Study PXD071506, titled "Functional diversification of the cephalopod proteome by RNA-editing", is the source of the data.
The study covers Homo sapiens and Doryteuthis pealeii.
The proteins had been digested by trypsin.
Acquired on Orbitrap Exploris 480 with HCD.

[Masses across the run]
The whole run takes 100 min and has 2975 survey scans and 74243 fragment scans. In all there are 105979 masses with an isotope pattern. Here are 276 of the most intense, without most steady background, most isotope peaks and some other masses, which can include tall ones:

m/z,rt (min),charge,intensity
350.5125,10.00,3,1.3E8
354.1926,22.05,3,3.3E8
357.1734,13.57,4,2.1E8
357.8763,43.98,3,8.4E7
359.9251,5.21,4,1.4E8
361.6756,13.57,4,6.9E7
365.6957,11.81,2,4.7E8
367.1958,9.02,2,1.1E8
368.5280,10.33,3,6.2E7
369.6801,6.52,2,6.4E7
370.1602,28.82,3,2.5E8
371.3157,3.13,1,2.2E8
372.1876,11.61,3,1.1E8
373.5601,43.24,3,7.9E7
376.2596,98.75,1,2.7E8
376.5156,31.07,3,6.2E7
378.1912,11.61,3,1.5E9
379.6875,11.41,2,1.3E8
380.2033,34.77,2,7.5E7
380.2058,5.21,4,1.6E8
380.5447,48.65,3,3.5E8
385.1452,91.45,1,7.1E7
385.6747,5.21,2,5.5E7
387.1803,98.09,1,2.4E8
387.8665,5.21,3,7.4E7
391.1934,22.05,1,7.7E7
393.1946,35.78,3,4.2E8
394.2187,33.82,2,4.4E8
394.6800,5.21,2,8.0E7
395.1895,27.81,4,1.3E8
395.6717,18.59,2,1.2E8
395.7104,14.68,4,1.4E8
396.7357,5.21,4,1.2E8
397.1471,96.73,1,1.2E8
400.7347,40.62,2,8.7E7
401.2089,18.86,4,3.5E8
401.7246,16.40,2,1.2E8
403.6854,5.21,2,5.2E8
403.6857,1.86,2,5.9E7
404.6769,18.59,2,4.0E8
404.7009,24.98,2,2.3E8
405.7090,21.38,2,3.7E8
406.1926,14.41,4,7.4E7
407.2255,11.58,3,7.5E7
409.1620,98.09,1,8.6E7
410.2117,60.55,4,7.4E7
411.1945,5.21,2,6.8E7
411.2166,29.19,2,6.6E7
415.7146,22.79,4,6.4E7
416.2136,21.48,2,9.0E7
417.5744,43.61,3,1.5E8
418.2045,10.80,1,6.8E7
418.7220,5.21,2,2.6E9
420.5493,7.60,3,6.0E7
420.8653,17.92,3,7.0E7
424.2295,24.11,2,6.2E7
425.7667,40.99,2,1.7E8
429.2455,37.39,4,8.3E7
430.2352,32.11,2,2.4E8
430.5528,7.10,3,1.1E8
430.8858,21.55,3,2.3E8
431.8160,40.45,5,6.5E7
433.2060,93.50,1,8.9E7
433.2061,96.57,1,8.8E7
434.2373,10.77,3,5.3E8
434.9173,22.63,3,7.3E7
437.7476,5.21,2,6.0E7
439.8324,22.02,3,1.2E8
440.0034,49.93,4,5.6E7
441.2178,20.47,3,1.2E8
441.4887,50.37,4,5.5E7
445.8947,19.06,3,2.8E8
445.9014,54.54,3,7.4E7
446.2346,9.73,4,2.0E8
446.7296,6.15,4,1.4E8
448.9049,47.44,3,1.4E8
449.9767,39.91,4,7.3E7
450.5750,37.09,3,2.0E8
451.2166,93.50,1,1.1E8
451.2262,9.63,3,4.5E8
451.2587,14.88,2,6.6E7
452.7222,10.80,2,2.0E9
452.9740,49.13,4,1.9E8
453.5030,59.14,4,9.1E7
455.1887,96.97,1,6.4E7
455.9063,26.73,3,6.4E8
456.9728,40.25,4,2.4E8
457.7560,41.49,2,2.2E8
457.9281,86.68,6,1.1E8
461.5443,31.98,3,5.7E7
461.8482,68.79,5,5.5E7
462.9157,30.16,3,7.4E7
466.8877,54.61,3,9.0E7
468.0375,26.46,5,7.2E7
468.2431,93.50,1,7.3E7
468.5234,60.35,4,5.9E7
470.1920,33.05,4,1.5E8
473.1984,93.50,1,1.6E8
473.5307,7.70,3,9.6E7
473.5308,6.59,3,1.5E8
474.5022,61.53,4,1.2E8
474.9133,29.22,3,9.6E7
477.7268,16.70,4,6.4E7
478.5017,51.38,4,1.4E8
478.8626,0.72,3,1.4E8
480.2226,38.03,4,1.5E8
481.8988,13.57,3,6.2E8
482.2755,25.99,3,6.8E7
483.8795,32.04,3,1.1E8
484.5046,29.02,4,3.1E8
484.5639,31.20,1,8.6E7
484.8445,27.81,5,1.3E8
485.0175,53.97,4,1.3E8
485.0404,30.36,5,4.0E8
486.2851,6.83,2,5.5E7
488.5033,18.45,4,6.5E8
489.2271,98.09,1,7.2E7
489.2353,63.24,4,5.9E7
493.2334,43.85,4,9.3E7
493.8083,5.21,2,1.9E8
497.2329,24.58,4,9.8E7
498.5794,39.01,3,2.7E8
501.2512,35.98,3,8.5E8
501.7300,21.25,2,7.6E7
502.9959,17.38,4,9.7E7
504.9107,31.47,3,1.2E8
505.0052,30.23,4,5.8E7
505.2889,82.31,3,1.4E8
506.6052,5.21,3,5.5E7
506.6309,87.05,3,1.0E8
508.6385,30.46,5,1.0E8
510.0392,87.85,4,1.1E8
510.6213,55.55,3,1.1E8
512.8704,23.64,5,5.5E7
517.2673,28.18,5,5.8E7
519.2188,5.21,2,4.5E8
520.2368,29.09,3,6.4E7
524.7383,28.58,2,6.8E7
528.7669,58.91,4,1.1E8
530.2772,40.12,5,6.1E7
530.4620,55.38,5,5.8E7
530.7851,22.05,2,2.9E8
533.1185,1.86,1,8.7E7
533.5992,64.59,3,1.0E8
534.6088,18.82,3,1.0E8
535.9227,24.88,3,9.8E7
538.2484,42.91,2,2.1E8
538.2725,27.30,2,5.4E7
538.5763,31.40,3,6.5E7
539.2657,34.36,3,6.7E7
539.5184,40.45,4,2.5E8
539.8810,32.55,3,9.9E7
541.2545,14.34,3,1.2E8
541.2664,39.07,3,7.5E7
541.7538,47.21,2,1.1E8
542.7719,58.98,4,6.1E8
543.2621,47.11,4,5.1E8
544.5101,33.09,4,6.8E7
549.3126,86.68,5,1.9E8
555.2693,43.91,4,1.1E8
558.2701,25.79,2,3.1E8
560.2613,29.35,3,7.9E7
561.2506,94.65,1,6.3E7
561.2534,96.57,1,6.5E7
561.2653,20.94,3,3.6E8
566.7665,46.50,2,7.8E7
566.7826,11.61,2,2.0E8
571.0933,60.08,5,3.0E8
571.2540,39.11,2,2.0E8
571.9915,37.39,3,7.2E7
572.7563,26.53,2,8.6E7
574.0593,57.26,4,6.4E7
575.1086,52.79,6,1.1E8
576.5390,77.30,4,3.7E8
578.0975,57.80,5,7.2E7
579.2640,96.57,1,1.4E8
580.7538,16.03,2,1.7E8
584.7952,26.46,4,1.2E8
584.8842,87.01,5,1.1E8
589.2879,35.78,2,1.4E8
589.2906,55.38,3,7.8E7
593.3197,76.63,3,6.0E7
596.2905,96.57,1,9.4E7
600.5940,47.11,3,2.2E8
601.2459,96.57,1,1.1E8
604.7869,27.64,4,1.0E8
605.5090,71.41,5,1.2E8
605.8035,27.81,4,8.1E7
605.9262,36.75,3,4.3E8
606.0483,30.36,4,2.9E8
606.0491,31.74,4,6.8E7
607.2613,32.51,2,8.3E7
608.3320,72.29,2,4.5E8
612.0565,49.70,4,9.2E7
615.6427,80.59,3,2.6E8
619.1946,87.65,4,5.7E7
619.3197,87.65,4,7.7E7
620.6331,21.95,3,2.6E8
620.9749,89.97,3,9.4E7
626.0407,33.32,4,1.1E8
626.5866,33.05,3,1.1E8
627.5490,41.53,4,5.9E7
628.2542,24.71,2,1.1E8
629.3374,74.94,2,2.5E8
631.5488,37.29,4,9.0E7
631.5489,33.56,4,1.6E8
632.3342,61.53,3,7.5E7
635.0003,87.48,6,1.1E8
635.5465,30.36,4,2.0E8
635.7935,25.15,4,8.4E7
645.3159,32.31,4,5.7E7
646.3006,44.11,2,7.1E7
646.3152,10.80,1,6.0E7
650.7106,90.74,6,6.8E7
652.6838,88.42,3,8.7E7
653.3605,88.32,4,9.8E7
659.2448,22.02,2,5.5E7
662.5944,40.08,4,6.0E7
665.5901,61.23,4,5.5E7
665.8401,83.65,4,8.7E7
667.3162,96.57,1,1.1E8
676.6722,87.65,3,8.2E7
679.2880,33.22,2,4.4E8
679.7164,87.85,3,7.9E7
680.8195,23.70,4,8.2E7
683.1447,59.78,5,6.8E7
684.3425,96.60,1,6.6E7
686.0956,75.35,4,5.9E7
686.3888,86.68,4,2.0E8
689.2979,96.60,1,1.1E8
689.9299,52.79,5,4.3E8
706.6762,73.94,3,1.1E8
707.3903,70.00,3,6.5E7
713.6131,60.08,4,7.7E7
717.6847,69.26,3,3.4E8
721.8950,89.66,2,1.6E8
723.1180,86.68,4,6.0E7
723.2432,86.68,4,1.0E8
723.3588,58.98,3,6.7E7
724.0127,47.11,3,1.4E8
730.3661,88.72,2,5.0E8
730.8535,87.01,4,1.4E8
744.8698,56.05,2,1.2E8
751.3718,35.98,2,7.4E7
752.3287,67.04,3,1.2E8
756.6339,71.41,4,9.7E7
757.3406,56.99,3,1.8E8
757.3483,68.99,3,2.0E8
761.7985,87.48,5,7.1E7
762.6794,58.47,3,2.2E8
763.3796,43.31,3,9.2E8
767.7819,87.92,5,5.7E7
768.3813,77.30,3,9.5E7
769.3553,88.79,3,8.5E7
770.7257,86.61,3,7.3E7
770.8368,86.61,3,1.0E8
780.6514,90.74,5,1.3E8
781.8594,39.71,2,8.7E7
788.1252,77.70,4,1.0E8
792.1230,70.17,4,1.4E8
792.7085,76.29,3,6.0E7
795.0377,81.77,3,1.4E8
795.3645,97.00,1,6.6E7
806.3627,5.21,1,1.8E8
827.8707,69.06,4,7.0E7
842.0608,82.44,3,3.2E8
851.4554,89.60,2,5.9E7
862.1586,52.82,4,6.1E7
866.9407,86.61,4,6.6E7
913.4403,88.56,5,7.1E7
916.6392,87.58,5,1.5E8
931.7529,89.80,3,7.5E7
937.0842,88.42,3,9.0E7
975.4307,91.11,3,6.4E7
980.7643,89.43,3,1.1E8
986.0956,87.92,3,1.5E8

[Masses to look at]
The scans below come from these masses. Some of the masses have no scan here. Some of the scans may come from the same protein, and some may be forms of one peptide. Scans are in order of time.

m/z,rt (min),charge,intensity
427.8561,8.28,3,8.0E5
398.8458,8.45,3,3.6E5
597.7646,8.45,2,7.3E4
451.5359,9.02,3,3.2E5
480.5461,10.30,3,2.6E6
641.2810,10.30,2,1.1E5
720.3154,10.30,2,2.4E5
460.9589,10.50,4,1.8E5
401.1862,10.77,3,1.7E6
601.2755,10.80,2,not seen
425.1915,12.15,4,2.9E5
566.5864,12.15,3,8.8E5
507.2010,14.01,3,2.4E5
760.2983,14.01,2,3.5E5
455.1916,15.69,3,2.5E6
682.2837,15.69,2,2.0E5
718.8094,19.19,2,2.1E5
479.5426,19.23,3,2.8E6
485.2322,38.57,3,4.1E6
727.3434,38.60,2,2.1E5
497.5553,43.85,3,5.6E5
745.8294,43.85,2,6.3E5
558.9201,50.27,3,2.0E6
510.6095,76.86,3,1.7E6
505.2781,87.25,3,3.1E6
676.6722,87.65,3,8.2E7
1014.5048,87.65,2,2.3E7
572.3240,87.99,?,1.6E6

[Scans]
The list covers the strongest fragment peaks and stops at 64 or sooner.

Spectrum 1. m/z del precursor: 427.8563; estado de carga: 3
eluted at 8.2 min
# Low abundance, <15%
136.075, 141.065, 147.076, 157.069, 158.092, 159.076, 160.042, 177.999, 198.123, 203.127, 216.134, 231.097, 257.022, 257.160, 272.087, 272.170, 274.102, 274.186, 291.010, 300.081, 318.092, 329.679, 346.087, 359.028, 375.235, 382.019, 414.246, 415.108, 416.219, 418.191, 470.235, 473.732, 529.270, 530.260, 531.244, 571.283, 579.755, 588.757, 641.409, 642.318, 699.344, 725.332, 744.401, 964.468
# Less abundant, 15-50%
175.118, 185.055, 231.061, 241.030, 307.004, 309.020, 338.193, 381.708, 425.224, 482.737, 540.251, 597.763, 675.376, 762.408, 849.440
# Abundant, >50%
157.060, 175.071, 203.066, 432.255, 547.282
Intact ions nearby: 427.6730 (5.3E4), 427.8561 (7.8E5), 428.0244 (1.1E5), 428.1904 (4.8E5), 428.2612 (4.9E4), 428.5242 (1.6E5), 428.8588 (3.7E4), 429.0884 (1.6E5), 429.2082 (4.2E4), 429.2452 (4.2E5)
Leading candidate: SDDDSSKDGTVR - near certain
From: Neurofilament protein (NF220, Q25388, Doryteuthis pealeii)
What each peak is: 141.065 int(GT-H2O), 158.092 y1-NH3, 159.076 int(GT), 175.071 a2, 175.118 y1, 185.055 b2-H2O, 198.123 int(SK-H2O), 203.066 b2, 216.134 int(SK), 231.061 int(DD), 257.160 y2-NH3, 274.102 int(DGT), 274.186 y2, 300.081 b3-H2O, 318.092 b3, 329.679 y6-NH3++, 338.193 y6++, 346.087 int(DDD), 375.235 y3, 381.708 y7++, 414.246 y4-H2O, 415.108 b4-H2O, 416.219 y8-H2O++, 418.191 int(DSSK), 425.224 y8++, 432.255 y4, 473.732 y9-H2O++, 482.737 y9++, 529.270 y5-H2O, 530.260 y5-NH3, 531.244 y10-H2O++, 540.251 y10++, 547.282 y5, 588.757 y11-H2O++, 597.763 y11++, 675.376 y6, 744.401 y7-H2O, 762.408 y7, 849.440 y8, 964.468 y9

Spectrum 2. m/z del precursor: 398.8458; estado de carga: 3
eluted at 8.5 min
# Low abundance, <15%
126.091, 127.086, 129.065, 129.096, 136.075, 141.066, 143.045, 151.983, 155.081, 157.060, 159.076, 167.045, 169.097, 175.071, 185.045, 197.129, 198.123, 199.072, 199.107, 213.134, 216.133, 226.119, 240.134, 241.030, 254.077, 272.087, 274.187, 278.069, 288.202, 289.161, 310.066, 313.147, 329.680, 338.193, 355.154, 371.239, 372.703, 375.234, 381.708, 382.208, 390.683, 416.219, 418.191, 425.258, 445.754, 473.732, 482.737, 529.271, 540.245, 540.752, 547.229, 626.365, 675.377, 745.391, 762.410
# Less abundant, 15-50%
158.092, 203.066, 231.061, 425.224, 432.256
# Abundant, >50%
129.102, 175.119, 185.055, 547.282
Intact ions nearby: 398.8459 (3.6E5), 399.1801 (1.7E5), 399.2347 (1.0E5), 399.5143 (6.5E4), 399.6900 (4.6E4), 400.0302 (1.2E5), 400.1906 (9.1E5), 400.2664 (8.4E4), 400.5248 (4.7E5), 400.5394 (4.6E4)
Relative to scan 1, the neutral mass is about 87.03 Da lighter. Recurring here: scan 1's y4, y5, y6, y6++, y7, y7++, y8++ and y9++. Shifted by that mass: scan 1's b3 to 231.061 (b2 here).
Leading candidate: DDDSSKDGTVR - near certain
From: Neurofilament protein (NF220, Q25388, Doryteuthis pealeii)
What each peak is: 141.066 int(GT-H2O), 157.060 int(SS-H2O), 158.092 y1-NH3, 159.076 int(GT), 175.071 int(SS), 175.119 y1, 198.123 int(SK-H2O), 203.066 a2, 216.133 int(SK), 231.061 b2, 274.187 y2, 329.680 y6-NH3++, 338.193 y6++, 372.703 y7-H2O++, 375.234 y3, 381.708 y7++, 416.219 y8-H2O++, 418.191 int(DSSK), 425.224 y8++, 432.256 y4, 473.732 y9-H2O++, 482.737 y9++, 529.271 y5-H2O, 547.282 y5, 675.377 y6, 762.410 y7

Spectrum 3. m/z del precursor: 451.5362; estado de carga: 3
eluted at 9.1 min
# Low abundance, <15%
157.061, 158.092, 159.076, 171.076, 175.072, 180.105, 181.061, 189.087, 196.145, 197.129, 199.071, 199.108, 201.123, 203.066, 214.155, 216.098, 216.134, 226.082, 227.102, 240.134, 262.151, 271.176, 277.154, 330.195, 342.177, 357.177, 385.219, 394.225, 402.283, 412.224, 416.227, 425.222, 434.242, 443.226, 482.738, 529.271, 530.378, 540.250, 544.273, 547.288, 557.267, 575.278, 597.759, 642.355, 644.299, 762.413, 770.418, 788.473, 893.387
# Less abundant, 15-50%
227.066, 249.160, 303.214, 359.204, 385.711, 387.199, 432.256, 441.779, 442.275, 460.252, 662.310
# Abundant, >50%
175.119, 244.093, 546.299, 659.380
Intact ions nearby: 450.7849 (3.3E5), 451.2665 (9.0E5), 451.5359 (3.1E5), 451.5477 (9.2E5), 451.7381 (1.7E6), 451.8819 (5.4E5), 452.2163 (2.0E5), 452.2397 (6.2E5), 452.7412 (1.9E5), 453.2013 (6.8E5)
Against scan 1, this peptide measures about 71.04 Da heavier. Shared peaks include scan 1's y1, y4, y5, y7, y8++, y9++, y10++ and y11++.
Leading candidate: ASDDDSSKDGTVR - near certain
From: Neurofilament protein (NF220, Q25388, Doryteuthis pealeii)
What each peak is: 158.092 y1-NH3, 159.076 b2, 175.119 y1, 425.222 y8++, 432.256 y4, 482.738 y9++, 529.271 y5-H2O, 540.250 y10++, 547.288 y5, 597.759 y11++, 762.413 y7

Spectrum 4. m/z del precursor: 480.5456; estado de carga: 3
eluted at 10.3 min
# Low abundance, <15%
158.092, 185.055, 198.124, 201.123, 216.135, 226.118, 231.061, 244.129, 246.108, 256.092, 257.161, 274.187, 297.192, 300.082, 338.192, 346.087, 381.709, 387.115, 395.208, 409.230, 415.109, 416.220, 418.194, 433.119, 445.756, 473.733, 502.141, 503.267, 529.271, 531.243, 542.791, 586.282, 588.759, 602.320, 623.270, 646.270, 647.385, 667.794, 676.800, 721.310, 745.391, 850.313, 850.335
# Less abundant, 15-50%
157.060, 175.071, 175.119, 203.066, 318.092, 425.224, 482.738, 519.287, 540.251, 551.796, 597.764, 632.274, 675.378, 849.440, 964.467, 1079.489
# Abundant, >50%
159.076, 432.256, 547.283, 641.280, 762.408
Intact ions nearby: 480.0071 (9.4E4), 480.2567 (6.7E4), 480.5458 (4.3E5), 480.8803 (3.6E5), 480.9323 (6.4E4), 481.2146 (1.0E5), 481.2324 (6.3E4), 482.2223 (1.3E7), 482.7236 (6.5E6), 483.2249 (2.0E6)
Compared with scan 3, the neutral mass is about 87.03 Da heavier. The peaks in common include scan 3's y1, y4, y5, y7, y8++, y9++, y10++ and y11++. Shifted by that mass: scan 3's b2 to 246.108 (b3 here).
Leading candidate: SASDDDSSKDGTVR - near certain
From: Neurofilament protein (NF220, Q25388, Doryteuthis pealeii)
What each peak is: 157.060 int(SS-H2O), 158.092 y1-NH3, 159.076 b2, 175.071 int(SS), 175.119 y1, 185.055 int(SD-H2O), 198.124 int(SK-H2O), 201.123 int(TV), 203.066 int(SD), 216.135 int(SK), 231.061 int(DD), 244.129 int(KD), 246.108 b3, 257.161 y2-NH3, 274.187 y2, 300.082 int(SDD-H2O), 318.092 int(SDD), 338.192 y6++, 346.087 int(DDD), 381.709 y7++, 416.220 y8-H2O++, 418.194 int(DSSK), 425.224 y8++, 432.256 y4, 433.119 int(SDDD), 473.733 y9-H2O++, 482.738 y9++, 529.271 y5-H2O, 531.243 y10-H2O++, 540.251 y10++, 547.283 y5, 588.759 y11-H2O++, 597.764 y11++, 632.274 y12-H2O++, 641.280 y12++, 667.794 y13-H2O++, 675.378 y6, 676.800 y13++, 762.408 y7, 849.440 y8, 964.467 y9, 1079.489 y10

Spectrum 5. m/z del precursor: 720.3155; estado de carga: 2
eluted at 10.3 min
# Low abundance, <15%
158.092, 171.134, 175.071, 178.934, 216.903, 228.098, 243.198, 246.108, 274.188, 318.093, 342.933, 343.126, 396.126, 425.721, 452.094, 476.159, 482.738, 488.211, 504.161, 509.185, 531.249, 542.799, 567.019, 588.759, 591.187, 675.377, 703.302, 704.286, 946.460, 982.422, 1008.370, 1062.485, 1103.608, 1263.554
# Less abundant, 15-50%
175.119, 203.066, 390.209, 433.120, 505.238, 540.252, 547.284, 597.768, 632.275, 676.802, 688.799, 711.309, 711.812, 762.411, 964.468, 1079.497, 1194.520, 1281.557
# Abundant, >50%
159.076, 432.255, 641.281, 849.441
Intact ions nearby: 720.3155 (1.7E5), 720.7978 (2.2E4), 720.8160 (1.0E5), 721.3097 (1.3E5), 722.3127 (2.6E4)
The same neutral mass as scan 4, in a different charge state and at about the same time. Shared peaks include that scan's y8, y9, y9++, y10, y10++, y11++, y12++ and y13++.
Leading candidate: SASDDDSSKDGTVR - near certain
From: Neurofilament protein (NF220, Q25388, Doryteuthis pealeii)
What each peak is: 158.092 y1-NH3, 159.076 b2, 175.071 int(SS), 175.119 y1, 203.066 int(SD), 228.098 b3-H2O, 246.108 b3, 274.188 y2, 318.093 int(SDD), 343.126 b4-H2O, 432.255 y4, 433.120 int(SDDD), 476.159 b5, 482.738 y9++, 531.249 y10-H2O++, 540.252 y10++, 547.284 y5, 588.759 y11-H2O++, 591.187 b6, 597.768 y11++, 632.275 y12-H2O++, 641.281 y12++, 675.377 y6, 676.802 y13++, 711.309 p-H2O++, 711.812 p-H2O++ M+1, 762.411 y7, 849.441 y8, 946.460 y9-H2O, 964.468 y9, 1008.370 b10, 1079.497 y10, 1194.520 y11, 1263.554 y12-H2O, 1281.557 y12

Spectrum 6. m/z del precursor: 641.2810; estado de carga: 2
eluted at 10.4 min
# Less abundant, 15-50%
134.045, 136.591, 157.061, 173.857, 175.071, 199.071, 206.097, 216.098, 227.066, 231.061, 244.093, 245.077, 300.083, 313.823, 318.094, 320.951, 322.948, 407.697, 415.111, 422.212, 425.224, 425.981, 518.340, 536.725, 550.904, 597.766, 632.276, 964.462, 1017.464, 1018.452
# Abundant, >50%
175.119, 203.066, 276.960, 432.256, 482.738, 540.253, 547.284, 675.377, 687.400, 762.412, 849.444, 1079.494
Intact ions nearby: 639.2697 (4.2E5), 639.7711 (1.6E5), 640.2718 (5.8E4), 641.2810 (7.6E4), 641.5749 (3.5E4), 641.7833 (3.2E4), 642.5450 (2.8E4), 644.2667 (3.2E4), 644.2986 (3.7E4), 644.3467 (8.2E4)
Same neutral mass as scan 1, at another charge, but 2 min later. Recurring here: that scan's y6, y7, y8, y8++, y9, y9++, y10++ and y11++.
Leading candidate: SDDDSSKDGTVR - near certain
From: Neurofilament protein (NF220, Q25388, Doryteuthis pealeii)
What each peak is: 175.071 a2, 175.119 y1, 203.066 b2, 231.061 int(DD), 300.083 b3-H2O, 318.094 b3, 415.111 b4-H2O, 425.224 y8++, 432.256 y4, 482.738 y9++, 540.253 y10++, 547.284 y5, 597.766 y11++, 632.276 p-H2O++, 675.377 y6, 762.412 y7, 849.444 y8, 964.462 y9, 1079.494 y10

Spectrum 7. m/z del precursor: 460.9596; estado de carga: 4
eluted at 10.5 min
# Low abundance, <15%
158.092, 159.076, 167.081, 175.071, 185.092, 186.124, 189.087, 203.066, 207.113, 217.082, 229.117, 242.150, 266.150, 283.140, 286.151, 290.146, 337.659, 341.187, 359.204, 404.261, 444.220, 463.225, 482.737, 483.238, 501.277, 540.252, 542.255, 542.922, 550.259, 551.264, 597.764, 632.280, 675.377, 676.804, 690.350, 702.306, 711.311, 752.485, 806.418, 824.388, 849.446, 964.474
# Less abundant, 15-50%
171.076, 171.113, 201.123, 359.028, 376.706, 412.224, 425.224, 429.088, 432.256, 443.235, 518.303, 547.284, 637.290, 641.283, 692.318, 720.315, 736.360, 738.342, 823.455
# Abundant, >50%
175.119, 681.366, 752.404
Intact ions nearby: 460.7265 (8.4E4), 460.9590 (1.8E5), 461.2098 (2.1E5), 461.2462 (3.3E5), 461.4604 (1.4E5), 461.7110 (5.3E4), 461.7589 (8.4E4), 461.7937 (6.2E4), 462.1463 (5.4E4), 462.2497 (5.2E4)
Relative to scan 5, the neutral mass is about 401.19 Da heavier. Recurring here: that scan's y6, y8, y9, y9++, y10++, y11++, y12++ and y13++.
Leading candidate: TN[+0.9840]GKSASDDDSSKDGTVR - very likely
From: Neurofilament protein (NF220, Q25388, Doryteuthis pealeii)
What each peak is: 158.092 y1-NH3, 175.119 y1, 189.087 a2, 217.082 b2, 425.224 y8++, 432.256 y4, 482.737 y9++, 483.238 y9++ M+1, 540.252 y10++, 542.255 y16+++, 547.284 y5, 597.764 y11++, 632.280 y12-H2O++, 641.283 y12++, 675.377 y6, 676.804 y13++, 711.311 y14-H2O++, 720.315 y14++, 849.446 y8, 964.474 y9

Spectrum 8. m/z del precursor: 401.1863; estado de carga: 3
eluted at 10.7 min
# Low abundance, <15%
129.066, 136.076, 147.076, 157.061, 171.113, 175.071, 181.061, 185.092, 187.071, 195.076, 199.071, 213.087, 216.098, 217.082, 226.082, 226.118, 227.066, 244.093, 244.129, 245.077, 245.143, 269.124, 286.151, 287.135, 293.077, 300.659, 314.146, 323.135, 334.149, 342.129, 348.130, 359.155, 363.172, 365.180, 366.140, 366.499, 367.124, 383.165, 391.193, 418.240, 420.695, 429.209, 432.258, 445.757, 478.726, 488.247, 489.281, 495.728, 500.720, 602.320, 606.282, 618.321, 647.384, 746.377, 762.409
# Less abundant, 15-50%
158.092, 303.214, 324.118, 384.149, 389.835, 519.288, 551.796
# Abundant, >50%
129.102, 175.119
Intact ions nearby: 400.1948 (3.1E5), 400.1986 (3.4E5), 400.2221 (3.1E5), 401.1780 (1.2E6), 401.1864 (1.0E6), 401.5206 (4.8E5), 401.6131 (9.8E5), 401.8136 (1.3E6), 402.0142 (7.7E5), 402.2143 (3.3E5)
Leading candidate: NPDEQEADKR - near certain
From: FMRFamide-related neuropeptides (FMRFa, B6E465, Doryteuthis pealeii)
What each peak is: 158.092 y1-NH3, 175.119 y1, 195.076 b2-NH3, 245.143 y4++, 300.659 y5-H2O++, 303.214 y2, 324.118 int(PDE-H2O), 342.129 int(PDE), 363.172 y9+++, 365.180 y6-NH3++, 418.240 y3, 429.209 y7-H2O++, 489.281 y4, 495.728 y8++, 618.321 y5, 746.377 y6

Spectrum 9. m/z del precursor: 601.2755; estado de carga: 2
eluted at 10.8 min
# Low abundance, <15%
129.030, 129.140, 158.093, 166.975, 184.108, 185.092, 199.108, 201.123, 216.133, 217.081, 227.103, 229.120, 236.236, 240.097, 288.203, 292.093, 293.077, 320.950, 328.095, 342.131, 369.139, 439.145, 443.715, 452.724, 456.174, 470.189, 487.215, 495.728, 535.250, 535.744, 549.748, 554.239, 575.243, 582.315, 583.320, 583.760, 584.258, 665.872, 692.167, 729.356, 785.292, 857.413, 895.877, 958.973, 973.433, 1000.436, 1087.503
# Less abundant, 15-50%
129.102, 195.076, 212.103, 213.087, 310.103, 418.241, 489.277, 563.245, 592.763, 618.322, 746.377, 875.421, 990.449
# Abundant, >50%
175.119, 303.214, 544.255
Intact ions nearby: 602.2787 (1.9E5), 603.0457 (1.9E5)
Same neutral mass as scan 8, at another charge and at about the same time. Shared peaks include scan 8's y1, y2, y3, y4, y5, y6 and y8++.
Leading candidate: NPDEQEADKR - near certain
From: FMRFamide-related neuropeptides (FMRFa, B6E465, Doryteuthis pealeii)
What each peak is: 158.093 y1-NH3, 175.119 y1, 184.108 a2, 185.092 int(PD-CO), 195.076 b2-NH3, 212.103 b2, 213.087 int(PD), 303.214 y2, 310.103 b3-NH3, 342.131 int(PDE), 418.241 y3, 439.145 b4-NH3, 456.174 b4, 470.189 int(PDEQ), 487.215 y8-NH3++, 489.277 y4, 495.728 y8++, 535.250 y9-H2O++, 535.744 y9-NH3++, 544.255 y9++, 592.763 p-NH3++, 618.322 y5, 729.356 y6-NH3, 746.377 y6, 857.413 y7-H2O, 875.421 y7, 990.449 y8, 1087.503 y9

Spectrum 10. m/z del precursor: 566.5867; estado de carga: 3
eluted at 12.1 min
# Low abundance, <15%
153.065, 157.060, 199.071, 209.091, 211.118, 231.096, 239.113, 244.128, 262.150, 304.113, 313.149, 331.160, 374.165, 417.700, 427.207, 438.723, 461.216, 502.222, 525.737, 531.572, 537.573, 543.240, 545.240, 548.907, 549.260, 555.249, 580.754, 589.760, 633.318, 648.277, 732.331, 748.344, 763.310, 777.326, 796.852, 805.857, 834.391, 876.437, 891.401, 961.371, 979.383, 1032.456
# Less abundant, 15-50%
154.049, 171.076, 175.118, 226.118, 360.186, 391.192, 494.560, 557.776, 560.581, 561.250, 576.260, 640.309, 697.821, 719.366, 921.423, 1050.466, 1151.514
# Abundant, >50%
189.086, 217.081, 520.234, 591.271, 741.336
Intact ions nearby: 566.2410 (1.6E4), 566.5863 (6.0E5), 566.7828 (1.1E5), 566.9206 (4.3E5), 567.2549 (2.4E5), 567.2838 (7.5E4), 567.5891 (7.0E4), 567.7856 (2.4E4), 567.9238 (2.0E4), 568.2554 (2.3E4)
Leading candidate: SESDKTESDKAESER - near certain
From: Neurofilament protein (NF220, Q25388, Doryteuthis pealeii)
What each peak is: 175.118 y1, 189.086 a2, 199.071 b2-H2O, 217.081 b2, 231.096 int(TE), 244.128 int(DK), 304.113 b3, 313.149 int(SDK-H2O), 331.160 int(SDK), 360.186 y6++, 374.165 y3-NH3, 391.192 y3, 417.700 y7++, 461.216 y8++, 494.560 y13+++, 502.222 y4-H2O, 520.234 y4, 525.737 y9++, 537.573 y14+++, 545.240 b10-H2O++, 560.581 p-H2O+++, 576.260 y10++, 580.754 b11-H2O++, 589.760 b11++, 591.271 y5, 640.309 y11++, 648.277 b6, 697.821 y12++, 719.366 y6, 732.331 y13-H2O++, 741.336 y13++, 777.326 b7, 796.852 y14-H2O++, 805.857 y14++, 834.391 y7, 921.423 y8, 961.371 b9-H2O, 979.383 b9, 1032.456 y9-H2O, 1050.466 y9, 1151.514 y10

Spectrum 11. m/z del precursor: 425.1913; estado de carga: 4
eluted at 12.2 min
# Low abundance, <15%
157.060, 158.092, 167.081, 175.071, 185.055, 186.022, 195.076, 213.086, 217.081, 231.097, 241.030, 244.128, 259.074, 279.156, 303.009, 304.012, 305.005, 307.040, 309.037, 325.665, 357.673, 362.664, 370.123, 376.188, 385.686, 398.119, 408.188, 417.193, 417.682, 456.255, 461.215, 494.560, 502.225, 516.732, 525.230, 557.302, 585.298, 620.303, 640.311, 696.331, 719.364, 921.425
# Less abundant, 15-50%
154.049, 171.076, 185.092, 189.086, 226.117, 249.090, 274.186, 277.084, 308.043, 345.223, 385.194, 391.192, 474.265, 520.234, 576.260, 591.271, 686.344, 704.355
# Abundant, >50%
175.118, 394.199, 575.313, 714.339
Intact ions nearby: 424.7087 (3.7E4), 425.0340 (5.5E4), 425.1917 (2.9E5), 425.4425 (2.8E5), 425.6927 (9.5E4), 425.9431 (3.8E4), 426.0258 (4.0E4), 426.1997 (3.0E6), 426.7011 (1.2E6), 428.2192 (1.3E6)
The same neutral mass as scan 10, at another charge and at about the same time. Shared peaks include that scan's y4, y5, y6, y8, y8++, y10++, y11++ and y13+++.
Leading candidate: SESDKTESDKAESER - near certain
From: Neurofilament protein (NF220, Q25388, Doryteuthis pealeii)
What each peak is: 158.092 y1-NH3, 175.118 y1, 189.086 a2, 217.081 b2, 391.192 y3, 461.215 y8++, 494.560 y13+++, 502.225 y4-H2O, 516.732 y9-H2O++, 520.234 y4, 576.260 y10++, 591.271 y5, 640.311 y11++, 719.364 y6, 921.425 y8

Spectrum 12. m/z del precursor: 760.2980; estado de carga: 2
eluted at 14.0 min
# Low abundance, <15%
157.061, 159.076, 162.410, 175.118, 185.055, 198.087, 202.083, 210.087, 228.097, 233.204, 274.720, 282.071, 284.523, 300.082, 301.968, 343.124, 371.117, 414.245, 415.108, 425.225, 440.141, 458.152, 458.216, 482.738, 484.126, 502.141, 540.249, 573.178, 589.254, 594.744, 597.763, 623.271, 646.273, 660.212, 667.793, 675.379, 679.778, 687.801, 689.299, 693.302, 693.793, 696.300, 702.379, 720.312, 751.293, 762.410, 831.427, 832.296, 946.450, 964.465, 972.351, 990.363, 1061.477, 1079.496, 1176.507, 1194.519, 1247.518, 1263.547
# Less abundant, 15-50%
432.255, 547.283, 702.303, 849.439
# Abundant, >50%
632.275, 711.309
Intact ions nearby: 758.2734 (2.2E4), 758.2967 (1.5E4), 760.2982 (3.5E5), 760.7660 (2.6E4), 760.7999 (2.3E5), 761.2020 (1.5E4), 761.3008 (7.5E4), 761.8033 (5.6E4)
Relative to scan 5, this peptide measures about 79.96 Da heavier. The peaks in common include that scan's y7, y8, y9, y9++, y10, y10++, y11 and y11++.
Leading candidate: SAS[+79.9663]DDDSSKDGTVR - near certain
From: Neurofilament protein (NF220, Q25388, Doryteuthis pealeii)
What each peak is: 159.076 b2, 175.118 y1, 228.097 b3-H3PO4, 343.124 b4-H3PO4, 414.245 y4-H2O, 425.225 y8++, 432.255 y4, 458.152 b5-H3PO4, 482.738 y9++, 540.249 y10++, 547.283 y5, 573.178 b11++, 589.254 y11-NH3++, 597.763 y11++, 632.275 y12-H3PO4++, 660.212 b7-H3PO4, 667.793 y13-H3PO4++, 675.379 y6, 711.309 p-H3PO4++, 751.293 p-H2O++, 762.410 y7, 831.427 y8-H2O, 849.439 y8, 946.450 y9-H2O, 964.465 y9, 990.363 b10-H3PO4, 1061.477 y10-H2O, 1079.496 y10, 1176.507 y11-H2O, 1194.519 y11, 1263.547 y12-H3PO4

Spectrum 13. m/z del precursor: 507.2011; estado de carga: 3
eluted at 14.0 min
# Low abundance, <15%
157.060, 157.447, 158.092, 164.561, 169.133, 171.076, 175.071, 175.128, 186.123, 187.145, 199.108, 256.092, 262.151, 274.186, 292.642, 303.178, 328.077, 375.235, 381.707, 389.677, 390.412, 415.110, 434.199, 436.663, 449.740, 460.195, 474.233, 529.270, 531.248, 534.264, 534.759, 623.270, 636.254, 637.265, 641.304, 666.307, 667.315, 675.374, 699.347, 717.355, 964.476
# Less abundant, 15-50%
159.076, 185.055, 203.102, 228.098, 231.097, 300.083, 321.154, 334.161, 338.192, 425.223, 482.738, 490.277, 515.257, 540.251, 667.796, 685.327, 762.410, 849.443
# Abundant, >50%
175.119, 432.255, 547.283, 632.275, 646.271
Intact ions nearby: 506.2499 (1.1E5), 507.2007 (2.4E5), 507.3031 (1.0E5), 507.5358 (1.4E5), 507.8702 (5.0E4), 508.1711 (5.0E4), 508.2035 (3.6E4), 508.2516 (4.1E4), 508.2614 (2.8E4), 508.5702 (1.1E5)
Same neutral mass as scan 12, at another charge and at about the same time. Recurring here: scan 12's y5, y6, y7, y8, y8++, y9, y9++ and y10++.
Leading candidate: SAS[+79.9663]DDDSSKDGTVR - near certain
From: Neurofilament protein (NF220, Q25388, Doryteuthis pealeii)
What each peak is: 157.060 int(SS-H2O), 158.092 y1-NH3, 159.076 b2, 175.071 int(SS), 175.119 y1, 228.098 b3-H3PO4, 274.186 y2, 338.192 y6++, 375.235 y3, 381.707 y7++, 425.223 y8++, 432.255 y4, 482.738 y9++, 529.270 y5-H2O, 531.248 y10-H2O++, 540.251 y10++, 547.283 y5, 632.275 y12-H3PO4++, 667.796 y13-H3PO4++, 675.374 y6, 762.410 y7, 849.443 y8, 964.476 y9

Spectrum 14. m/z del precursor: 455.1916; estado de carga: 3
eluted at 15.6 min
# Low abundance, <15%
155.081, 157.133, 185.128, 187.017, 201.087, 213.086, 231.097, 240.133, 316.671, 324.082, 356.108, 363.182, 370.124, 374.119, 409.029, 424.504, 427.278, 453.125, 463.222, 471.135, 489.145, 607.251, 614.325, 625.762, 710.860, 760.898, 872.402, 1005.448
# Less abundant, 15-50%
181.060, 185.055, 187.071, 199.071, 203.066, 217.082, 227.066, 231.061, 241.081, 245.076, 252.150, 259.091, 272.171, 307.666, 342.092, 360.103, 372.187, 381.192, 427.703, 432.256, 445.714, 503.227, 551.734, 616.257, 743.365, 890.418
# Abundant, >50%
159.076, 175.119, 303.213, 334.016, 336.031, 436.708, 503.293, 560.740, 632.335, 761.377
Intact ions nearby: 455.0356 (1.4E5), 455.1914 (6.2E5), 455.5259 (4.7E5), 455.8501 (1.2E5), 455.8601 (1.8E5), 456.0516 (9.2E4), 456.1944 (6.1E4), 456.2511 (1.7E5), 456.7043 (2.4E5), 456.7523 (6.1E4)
Leading candidate: GGEDDEEEAEKR - near certain
From: FMRFamide-related neuropeptides (FMRFa, B6E465, Doryteuthis pealeii)
What each peak is: 159.076 int(GE-CO), 175.119 y1, 187.071 int(GE), 201.087 int(EA), 203.066 int(DD-CO), 217.082 int(ED-CO), 227.066 int(ED-H2O), 231.061 int(DD), 231.097 int(EE-CO), 241.081 int(EE-H2O), 245.076 int(ED), 252.150 y4++, 259.091 int(EE), 303.213 y2, 307.666 y5-H2O++, 316.671 y5++, 342.092 int(EDD-H2O), 356.108 int(DEE-H2O), 360.103 int(EDD), 372.187 y6-H2O++, 374.119 int(DEE), 381.192 y6++, 432.256 y3, 436.708 y7-H2O++, 445.714 y7++, 489.145 int(EDDE), 503.227 y8++, 503.293 y4, 551.734 y9-H2O++, 560.740 y9++, 614.325 y5-H2O, 616.257 y10-H2O++, 632.335 y5, 743.365 y6-H2O, 761.377 y6, 872.402 y7-H2O, 890.418 y7, 1005.448 y8

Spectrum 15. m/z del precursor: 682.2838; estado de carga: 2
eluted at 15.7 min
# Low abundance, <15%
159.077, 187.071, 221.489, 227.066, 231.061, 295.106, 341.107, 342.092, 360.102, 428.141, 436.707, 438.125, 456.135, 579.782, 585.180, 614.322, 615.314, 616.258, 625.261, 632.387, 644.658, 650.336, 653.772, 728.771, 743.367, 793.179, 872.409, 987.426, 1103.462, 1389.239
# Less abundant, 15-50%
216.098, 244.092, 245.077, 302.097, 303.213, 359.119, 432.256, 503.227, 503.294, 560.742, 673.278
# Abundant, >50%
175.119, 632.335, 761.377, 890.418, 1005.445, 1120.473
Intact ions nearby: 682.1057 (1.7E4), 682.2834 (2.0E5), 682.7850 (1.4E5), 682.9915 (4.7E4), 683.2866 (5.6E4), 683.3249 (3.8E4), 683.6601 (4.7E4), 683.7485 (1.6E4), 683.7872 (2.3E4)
Same neutral mass as scan 14, at another charge and at about the same time. Recurring here: scan 14's y3, y4, y5, y6, y7, y8, y8++ and y9++.
Leading candidate: GGEDDEEEAEKR - near certain
From: FMRFamide-related neuropeptides (FMRFa, B6E465, Doryteuthis pealeii)
What each peak is: 159.077 int(GE-CO), 175.119 y1, 187.071 int(GE), 216.098 a3, 227.066 int(ED-H2O), 231.061 int(DD), 244.092 b3, 245.077 int(ED), 302.097 int(GED), 303.213 y2, 341.107 b4-H2O, 342.092 int(EDD-H2O), 359.119 b4, 360.102 int(EDD), 432.256 y3, 436.707 y7-H2O++, 456.135 b5-H2O, 503.227 y8++, 503.294 y4, 560.742 y9++, 585.180 b6-H2O, 614.322 y5-H2O, 615.314 y5-NH3, 616.258 y10-H2O++, 625.261 y10++, 632.335 y5, 653.772 y11++, 673.278 p-H2O++, 743.367 y6-H2O, 761.377 y6, 872.409 y7-H2O, 890.418 y7, 987.426 y8-H2O, 1005.445 y8, 1120.473 y9

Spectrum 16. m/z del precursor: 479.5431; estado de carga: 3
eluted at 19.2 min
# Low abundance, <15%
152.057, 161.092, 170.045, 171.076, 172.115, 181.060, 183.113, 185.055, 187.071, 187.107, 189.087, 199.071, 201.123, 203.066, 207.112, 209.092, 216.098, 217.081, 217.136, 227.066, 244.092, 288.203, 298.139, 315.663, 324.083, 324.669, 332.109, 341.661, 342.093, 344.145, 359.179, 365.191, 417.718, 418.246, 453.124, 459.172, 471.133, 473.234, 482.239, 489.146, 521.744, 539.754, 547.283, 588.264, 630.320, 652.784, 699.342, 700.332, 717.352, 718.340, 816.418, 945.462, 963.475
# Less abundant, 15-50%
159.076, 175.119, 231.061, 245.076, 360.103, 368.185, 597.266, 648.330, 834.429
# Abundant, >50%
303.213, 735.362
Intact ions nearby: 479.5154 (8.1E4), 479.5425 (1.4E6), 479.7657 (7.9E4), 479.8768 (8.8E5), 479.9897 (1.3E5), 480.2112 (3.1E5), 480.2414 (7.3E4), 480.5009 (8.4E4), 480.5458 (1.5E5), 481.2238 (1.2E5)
Leading candidate: GGEDDEVSTEDKR - near certain
From: FMRFamide-related neuropeptides (FMRFa, B6E465, Doryteuthis pealeii)
What each peak is: 159.076 int(GE-CO), 161.092 int(ST-CO), 171.076 int(ST-H2O), 175.119 y1, 187.071 int(GE), 187.107 int(VS), 189.087 int(ST), 203.066 int(DD-CO), 216.098 a3, 217.081 int(ED-CO), 227.066 int(ED-H2O), 231.061 int(DD), 244.092 b3, 245.076 int(ED), 303.213 y2, 315.663 y5-H2O++, 324.669 y5++, 342.093 int(EDD-H2O), 344.145 int(DEV), 359.179 y6-H2O++, 360.103 int(EDD), 368.185 y6++, 417.718 y7++, 459.172 int(DDEV), 473.234 y8-H2O++, 482.239 y8++, 489.146 int(EDDE), 539.754 y9++, 547.283 y4, 588.264 y10-H2O++, 597.266 y10++, 630.320 y5-H2O, 648.330 y5, 652.784 y11-H2O++, 717.352 y6-H2O, 718.340 y6-NH3, 735.362 y6, 816.418 y7-H2O, 834.429 y7, 945.462 y8-H2O, 963.475 y8

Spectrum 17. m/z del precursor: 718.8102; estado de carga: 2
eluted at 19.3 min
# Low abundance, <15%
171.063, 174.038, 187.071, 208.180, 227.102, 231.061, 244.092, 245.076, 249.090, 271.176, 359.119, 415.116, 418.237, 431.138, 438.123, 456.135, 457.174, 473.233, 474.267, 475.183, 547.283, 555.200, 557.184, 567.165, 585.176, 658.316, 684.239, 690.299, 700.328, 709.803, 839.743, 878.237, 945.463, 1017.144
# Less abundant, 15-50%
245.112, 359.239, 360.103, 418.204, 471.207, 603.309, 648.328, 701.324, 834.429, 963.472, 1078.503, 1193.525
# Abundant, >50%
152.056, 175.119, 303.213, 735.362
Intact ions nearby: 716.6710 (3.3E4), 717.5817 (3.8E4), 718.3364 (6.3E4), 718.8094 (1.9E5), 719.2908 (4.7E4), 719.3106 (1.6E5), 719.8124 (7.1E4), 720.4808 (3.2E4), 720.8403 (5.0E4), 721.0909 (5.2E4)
Same neutral mass as scan 16, in a different charge state and at about the same time. Shared peaks include that scan's b3, y1, y2, y4, y5, y6, y7 and y8.
Leading candidate: GGEDDEVSTEDKR - near certain
From: FMRFamide-related neuropeptides (FMRFa, B6E465, Doryteuthis pealeii)
What each peak is: 175.119 y1, 187.071 int(GE), 231.061 int(DD), 244.092 b3, 245.076 int(ED), 303.213 y2, 359.119 b4, 360.103 int(EDD), 418.237 y3, 456.135 b5-H2O, 473.233 y8-H2O++, 547.283 y4, 585.176 b6-H2O, 648.328 y5, 684.239 b7-H2O, 690.299 y12++, 709.803 p-H2O++, 735.362 y6, 834.429 y7, 945.463 y8-H2O, 963.472 y8, 1078.503 y9, 1193.525 y10

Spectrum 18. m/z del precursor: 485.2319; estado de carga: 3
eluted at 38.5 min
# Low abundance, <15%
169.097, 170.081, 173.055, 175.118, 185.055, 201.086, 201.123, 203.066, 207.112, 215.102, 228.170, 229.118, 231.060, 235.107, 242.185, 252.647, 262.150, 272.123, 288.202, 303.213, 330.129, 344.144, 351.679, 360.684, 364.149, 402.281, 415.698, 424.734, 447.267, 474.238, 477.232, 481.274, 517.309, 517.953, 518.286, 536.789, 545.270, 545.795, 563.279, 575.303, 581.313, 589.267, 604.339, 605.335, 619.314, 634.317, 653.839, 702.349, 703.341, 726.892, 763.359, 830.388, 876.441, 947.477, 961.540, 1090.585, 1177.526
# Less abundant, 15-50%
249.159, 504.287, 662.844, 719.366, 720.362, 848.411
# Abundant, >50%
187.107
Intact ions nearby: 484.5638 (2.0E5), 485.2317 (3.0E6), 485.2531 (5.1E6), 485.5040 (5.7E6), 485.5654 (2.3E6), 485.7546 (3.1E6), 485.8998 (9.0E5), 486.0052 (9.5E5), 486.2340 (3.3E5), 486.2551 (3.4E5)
Leading candidate: YIDDVEDSDVKR - near certain
From: FMRFamide-related neuropeptides (FMRFa, B6E465, Doryteuthis pealeii)
What each peak is: 175.118 y1, 249.159 a2, 303.213 y2, 330.129 int(DDV), 344.144 int(IDD), 402.281 y3, 415.698 y7-H2O++, 474.238 y8++, 517.309 y4, 589.267 y10++, 604.339 y5, 719.366 y6, 848.411 y7, 947.477 y8, 1177.526 y10

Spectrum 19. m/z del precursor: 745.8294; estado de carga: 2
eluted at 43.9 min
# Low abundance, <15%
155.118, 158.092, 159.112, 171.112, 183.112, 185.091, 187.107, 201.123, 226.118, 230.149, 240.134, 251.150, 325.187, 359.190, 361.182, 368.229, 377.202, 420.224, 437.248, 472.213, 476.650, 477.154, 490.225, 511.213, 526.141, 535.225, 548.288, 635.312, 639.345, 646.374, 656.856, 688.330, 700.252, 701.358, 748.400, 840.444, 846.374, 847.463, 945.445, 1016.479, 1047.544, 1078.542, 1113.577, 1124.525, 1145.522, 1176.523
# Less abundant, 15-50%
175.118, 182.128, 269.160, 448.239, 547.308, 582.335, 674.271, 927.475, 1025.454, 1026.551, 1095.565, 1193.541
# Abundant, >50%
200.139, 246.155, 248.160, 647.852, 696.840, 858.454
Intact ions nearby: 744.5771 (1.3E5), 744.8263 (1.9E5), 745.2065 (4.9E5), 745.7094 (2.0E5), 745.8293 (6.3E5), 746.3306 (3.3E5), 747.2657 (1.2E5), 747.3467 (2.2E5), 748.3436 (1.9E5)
Leading candidate: AKS[+79.9663]VS[+79.9663]PDVVAETK - near certain
From: Neurofilament protein (NF220, Q25388, Doryteuthis pealeii)
What each peak is: 171.112 int(VA), 182.128 b2-H2O, 183.112 b2-NH3, 200.139 b2, 230.149 y2-H2O, 248.160 y2, 269.160 b3-H3PO4, 359.190 y3-H2O, 368.229 b4-H3PO4, 377.202 y3, 448.239 y4, 535.225 b5-H3PO4, 547.308 y5, 646.374 y6, 696.840 p-H3PO4++, 840.444 y8-H2O, 846.374 b8-H3PO4, 858.454 y8, 927.475 y9-H3PO4, 945.445 b9-H3PO4, 1016.479 b10-H3PO4, 1025.454 y9, 1026.551 y10-H3PO4, 1124.525 y10, 1145.522 b11-H3PO4, 1193.541 y11-H3PO4

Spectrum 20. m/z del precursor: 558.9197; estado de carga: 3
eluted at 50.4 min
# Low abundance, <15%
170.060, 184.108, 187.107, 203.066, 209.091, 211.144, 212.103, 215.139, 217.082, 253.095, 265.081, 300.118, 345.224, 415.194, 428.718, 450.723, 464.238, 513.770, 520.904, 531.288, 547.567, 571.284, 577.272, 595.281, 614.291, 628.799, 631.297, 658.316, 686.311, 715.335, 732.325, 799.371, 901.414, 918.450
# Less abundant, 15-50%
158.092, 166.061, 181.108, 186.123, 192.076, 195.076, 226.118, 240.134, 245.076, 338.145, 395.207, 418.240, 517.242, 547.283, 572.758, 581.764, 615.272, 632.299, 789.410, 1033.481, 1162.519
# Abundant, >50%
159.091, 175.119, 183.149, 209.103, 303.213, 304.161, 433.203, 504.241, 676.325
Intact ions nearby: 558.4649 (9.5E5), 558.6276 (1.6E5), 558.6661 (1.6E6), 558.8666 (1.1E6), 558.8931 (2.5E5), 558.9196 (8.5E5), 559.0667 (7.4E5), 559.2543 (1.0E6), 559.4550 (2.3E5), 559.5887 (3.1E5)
Leading candidate: NPSDVEDELEEDKR - near certain
From: FMRFamide-related neuropeptides (FMRFa, B6E465, Doryteuthis pealeii)
What each peak is: 158.092 y1-NH3, 175.119 y1, 184.108 a2, 195.076 b2-NH3, 212.103 b2, 300.118 int(PSD), 303.213 y2, 395.207 y6++, 418.240 y3, 450.723 y7-H2O++, 517.242 y8++, 520.904 y13+++, 547.283 y4, 572.758 y9-H2O++, 581.764 y9++, 631.297 y10++, 658.316 y5-H2O, 676.325 y5, 732.325 y12++, 789.410 y6, 918.450 y7, 1033.481 y8, 1162.519 y9
Apparently also in the isolation window: AHEKEFGKVDDDNKPIWM[+15.9949]QAEER, charge 5, m/z 558.47; its peaks: 209.103 b2, 304.161 y2, 338.145 b3, 433.203 y3, 504.241 y4, 595.281 b5, 632.299 y5, 799.371 b7

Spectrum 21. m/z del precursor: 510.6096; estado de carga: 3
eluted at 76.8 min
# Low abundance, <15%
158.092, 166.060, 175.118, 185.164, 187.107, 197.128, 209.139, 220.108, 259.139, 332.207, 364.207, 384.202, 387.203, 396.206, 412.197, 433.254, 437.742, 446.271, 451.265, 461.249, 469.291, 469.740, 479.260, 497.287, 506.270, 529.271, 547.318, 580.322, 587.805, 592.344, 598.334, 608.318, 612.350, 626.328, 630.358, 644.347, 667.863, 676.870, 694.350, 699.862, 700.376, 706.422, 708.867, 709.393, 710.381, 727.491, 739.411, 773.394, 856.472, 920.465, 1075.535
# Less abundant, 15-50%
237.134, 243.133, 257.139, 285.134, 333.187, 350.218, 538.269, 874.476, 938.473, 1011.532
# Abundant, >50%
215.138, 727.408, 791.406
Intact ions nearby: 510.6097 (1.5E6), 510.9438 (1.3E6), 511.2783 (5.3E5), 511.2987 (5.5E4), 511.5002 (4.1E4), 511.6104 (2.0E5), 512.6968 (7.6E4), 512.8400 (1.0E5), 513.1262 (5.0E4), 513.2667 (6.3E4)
Leading candidate: IELVHFPM[+15.9949]TIGTR - near certain
From: Neurofilament protein (NF220, Q25388, Doryteuthis pealeii)
What each peak is: 158.092 y1-NH3, 175.118 y1, 209.139 int(VH-CO), 215.138 a2, 237.134 int(VH), 243.133 b2, 257.139 int(HF-CO), 259.139 y2-NH3, 285.134 int(HF), 333.187 y3, 350.218 int(LVH), 364.207 y7-CH4SO++, 384.202 int(VHF), 387.203 y7-H2O++, 396.206 y7++, 437.742 y8-CH4SO++, 446.271 y4, 469.740 y8++, 479.260 int(ELVH), 497.287 int(LVHF), 506.270 y9-CH4SO++, 538.269 y9++, 547.318 y5, 587.805 y10++, 592.344 b5, 612.350 y11-CH4SO++, 630.358 y6-CH4SO, 644.347 y11++, 676.870 y12-CH4SO++, 694.350 y6, 699.862 y12-H2O++, 708.867 y12++, 727.408 y7-CH4SO, 739.411 b6, 773.394 y7-H2O, 791.406 y7, 874.476 y8-CH4SO, 920.465 y8-H2O, 938.473 y8, 1011.532 y9-CH4SO, 1075.535 y9

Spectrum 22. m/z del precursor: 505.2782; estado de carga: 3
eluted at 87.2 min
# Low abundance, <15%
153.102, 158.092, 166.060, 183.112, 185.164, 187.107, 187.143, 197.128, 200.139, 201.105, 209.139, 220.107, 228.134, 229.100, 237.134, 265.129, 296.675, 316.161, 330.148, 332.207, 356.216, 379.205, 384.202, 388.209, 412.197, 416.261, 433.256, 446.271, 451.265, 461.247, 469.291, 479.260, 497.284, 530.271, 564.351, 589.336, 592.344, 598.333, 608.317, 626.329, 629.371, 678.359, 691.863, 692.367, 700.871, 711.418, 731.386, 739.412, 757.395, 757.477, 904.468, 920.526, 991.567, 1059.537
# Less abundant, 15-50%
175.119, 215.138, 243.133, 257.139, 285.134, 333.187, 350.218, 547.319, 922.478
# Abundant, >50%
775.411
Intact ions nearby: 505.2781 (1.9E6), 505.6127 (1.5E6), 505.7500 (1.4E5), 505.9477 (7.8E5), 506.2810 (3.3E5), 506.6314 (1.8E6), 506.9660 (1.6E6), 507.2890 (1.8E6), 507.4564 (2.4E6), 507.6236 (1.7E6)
Against scan 21, this peptide measures about 15.99 Da lighter. Shared peaks include that scan's b2, b5, b6, y1, y3, y4 and y5. Shifted by that mass, divided by the ion's charge: scan 21's y6 to 678.359, y7 to 775.411, y7++ to 388.209, y8 to 922.478, y9 to 1059.537.
Leading candidate: IELVHFPMTIGTR - near certain
From: Neurofilament protein (NF220, Q25388, Doryteuthis pealeii)
What each peak is: 158.092 y1-NH3, 175.119 y1, 201.105 int(PM-CO), 209.139 int(VH-CO), 215.138 a2, 229.100 int(PM), 237.134 int(VH), 243.133 b2, 257.139 int(HF-CO), 285.134 int(HF), 296.675 b5++, 316.161 y3-NH3, 330.148 int(PMT), 333.187 y3, 350.218 int(LVH), 356.216 b3, 379.205 y7-H2O++, 384.202 int(VHF), 388.209 y7++, 446.271 y4, 479.260 int(ELVH), 497.284 int(LVHF), 530.271 y9++, 547.319 y5, 564.351 a5, 592.344 b5, 678.359 y6, 691.863 y12-H2O++, 692.367 y12-H2O++ M+1, 700.871 y12++, 711.418 a6, 739.412 b6, 757.395 y7-H2O, 775.411 y7, 904.468 y8-H2O, 922.478 y8, 1059.537 y9

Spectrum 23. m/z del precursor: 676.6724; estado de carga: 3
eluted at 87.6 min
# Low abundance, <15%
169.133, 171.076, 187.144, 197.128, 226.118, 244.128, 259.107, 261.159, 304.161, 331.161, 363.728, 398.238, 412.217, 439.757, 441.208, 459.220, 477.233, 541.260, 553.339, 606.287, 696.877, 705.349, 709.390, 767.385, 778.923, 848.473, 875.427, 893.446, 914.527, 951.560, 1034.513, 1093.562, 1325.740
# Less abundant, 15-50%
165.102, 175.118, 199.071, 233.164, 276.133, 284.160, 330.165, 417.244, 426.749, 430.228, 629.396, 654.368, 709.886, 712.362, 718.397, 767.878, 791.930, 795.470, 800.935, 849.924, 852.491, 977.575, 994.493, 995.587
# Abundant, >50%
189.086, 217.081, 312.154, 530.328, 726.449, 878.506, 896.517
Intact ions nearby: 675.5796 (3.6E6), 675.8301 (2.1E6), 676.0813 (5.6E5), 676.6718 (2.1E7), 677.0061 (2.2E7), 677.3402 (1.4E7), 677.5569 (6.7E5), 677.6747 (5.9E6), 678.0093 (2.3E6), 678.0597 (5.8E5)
Leading candidate: DTLFQSDKVTS[+79.9663]PVLLER - near certain
From: Neurofilament protein (NF220, Q25388, Doryteuthis pealeii)
What each peak is: 169.133 int(PV-CO), 175.118 y1, 189.086 a2, 197.128 int(PV), 199.071 b2-H2O, 217.081 b2, 233.164 int(LF-CO), 244.128 int(DK), 261.159 int(LF), 276.133 int(FQ), 304.161 y2, 312.154 b3-H2O, 330.165 b3, 331.161 int(SDK), 363.728 y6++, 398.238 y7-H3PO4++, 417.244 y3, 430.228 int(SDKV), 459.220 b4-H2O, 477.233 b4, 530.328 y4, 629.396 y5, 712.362 y12++, 726.449 y6, 767.385 y13-H2O++, 767.878 y13-NH3++, 795.470 y7-H3PO4, 800.935 y14-H3PO4++, 849.924 y14++, 893.446 y7, 896.517 y8-H3PO4, 994.493 y8, 995.587 y9-H3PO4, 1034.513 b9, 1093.562 y9, 1325.740 y12-H3PO4

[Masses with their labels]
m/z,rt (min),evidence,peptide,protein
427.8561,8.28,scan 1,SDDDSSKDGTVR,NF220
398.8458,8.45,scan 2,DDDSSKDGTVR,NF220
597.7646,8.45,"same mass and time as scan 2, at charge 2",DDDSSKDGTVR,NF220
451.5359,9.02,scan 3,ASDDDSSKDGTVR,NF220
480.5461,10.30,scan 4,SASDDDSSKDGTVR,NF220
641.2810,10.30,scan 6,SDDDSSKDGTVR,NF220
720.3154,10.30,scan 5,SASDDDSSKDGTVR,NF220
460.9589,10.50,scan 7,TN[+0.9840]GKSASDDDSSKDGTVR,NF220
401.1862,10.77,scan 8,NPDEQEADKR,FMRFa
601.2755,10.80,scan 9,NPDEQEADKR,FMRFa
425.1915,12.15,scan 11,SESDKTESDKAESER,NF220
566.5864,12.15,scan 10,SESDKTESDKAESER,NF220
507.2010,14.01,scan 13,SAS[+79.9663]DDDSSKDGTVR,NF220
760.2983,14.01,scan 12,SAS[+79.9663]DDDSSKDGTVR,NF220
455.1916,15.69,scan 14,GGEDDEEEAEKR,FMRFa
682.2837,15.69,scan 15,GGEDDEEEAEKR,FMRFa
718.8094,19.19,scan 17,GGEDDEVSTEDKR,FMRFa
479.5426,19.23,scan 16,GGEDDEVSTEDKR,FMRFa
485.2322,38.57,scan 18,YIDDVEDSDVKR,FMRFa
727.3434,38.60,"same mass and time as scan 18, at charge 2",YIDDVEDSDVKR,FMRFa
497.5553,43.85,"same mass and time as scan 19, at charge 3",AKS[+79.9663]VS[+79.9663]PDVVAETK,NF220
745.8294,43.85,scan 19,AKS[+79.9663]VS[+79.9663]PDVVAETK,NF220
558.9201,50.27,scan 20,NPSDVEDELEEDKR,FMRFa
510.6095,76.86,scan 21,IELVHFPM[+15.9949]TIGTR,NF220
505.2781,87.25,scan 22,IELVHFPMTIGTR,NF220
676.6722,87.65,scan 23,DTLFQSDKVTS[+79.9663]PVLLER,NF220
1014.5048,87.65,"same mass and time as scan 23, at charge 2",DTLFQSDKVTS[+79.9663]PVLLER,NF220
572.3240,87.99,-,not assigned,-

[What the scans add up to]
- Scans 1, 2, 3, 4, 5, 6, 7, 10, 11, 12, 13, 19, 21, 22 and 23: 9 peptides of Neurofilament protein (NF220, Q25388, Doryteuthis pealeii). These scans cover residues 449-461, 471-501, 596-610 and 654-670 of its 1200 residues.
- Scans 8, 9, 14, 15, 16, 17, 18 and 20: 5 peptides of FMRFamide-related neuropeptides (FMRFa, B6E465, Doryteuthis pealeii). These scans cover residues 159-170, 225-238, 245-256, 286-295 and 302-314 of its 331 residues.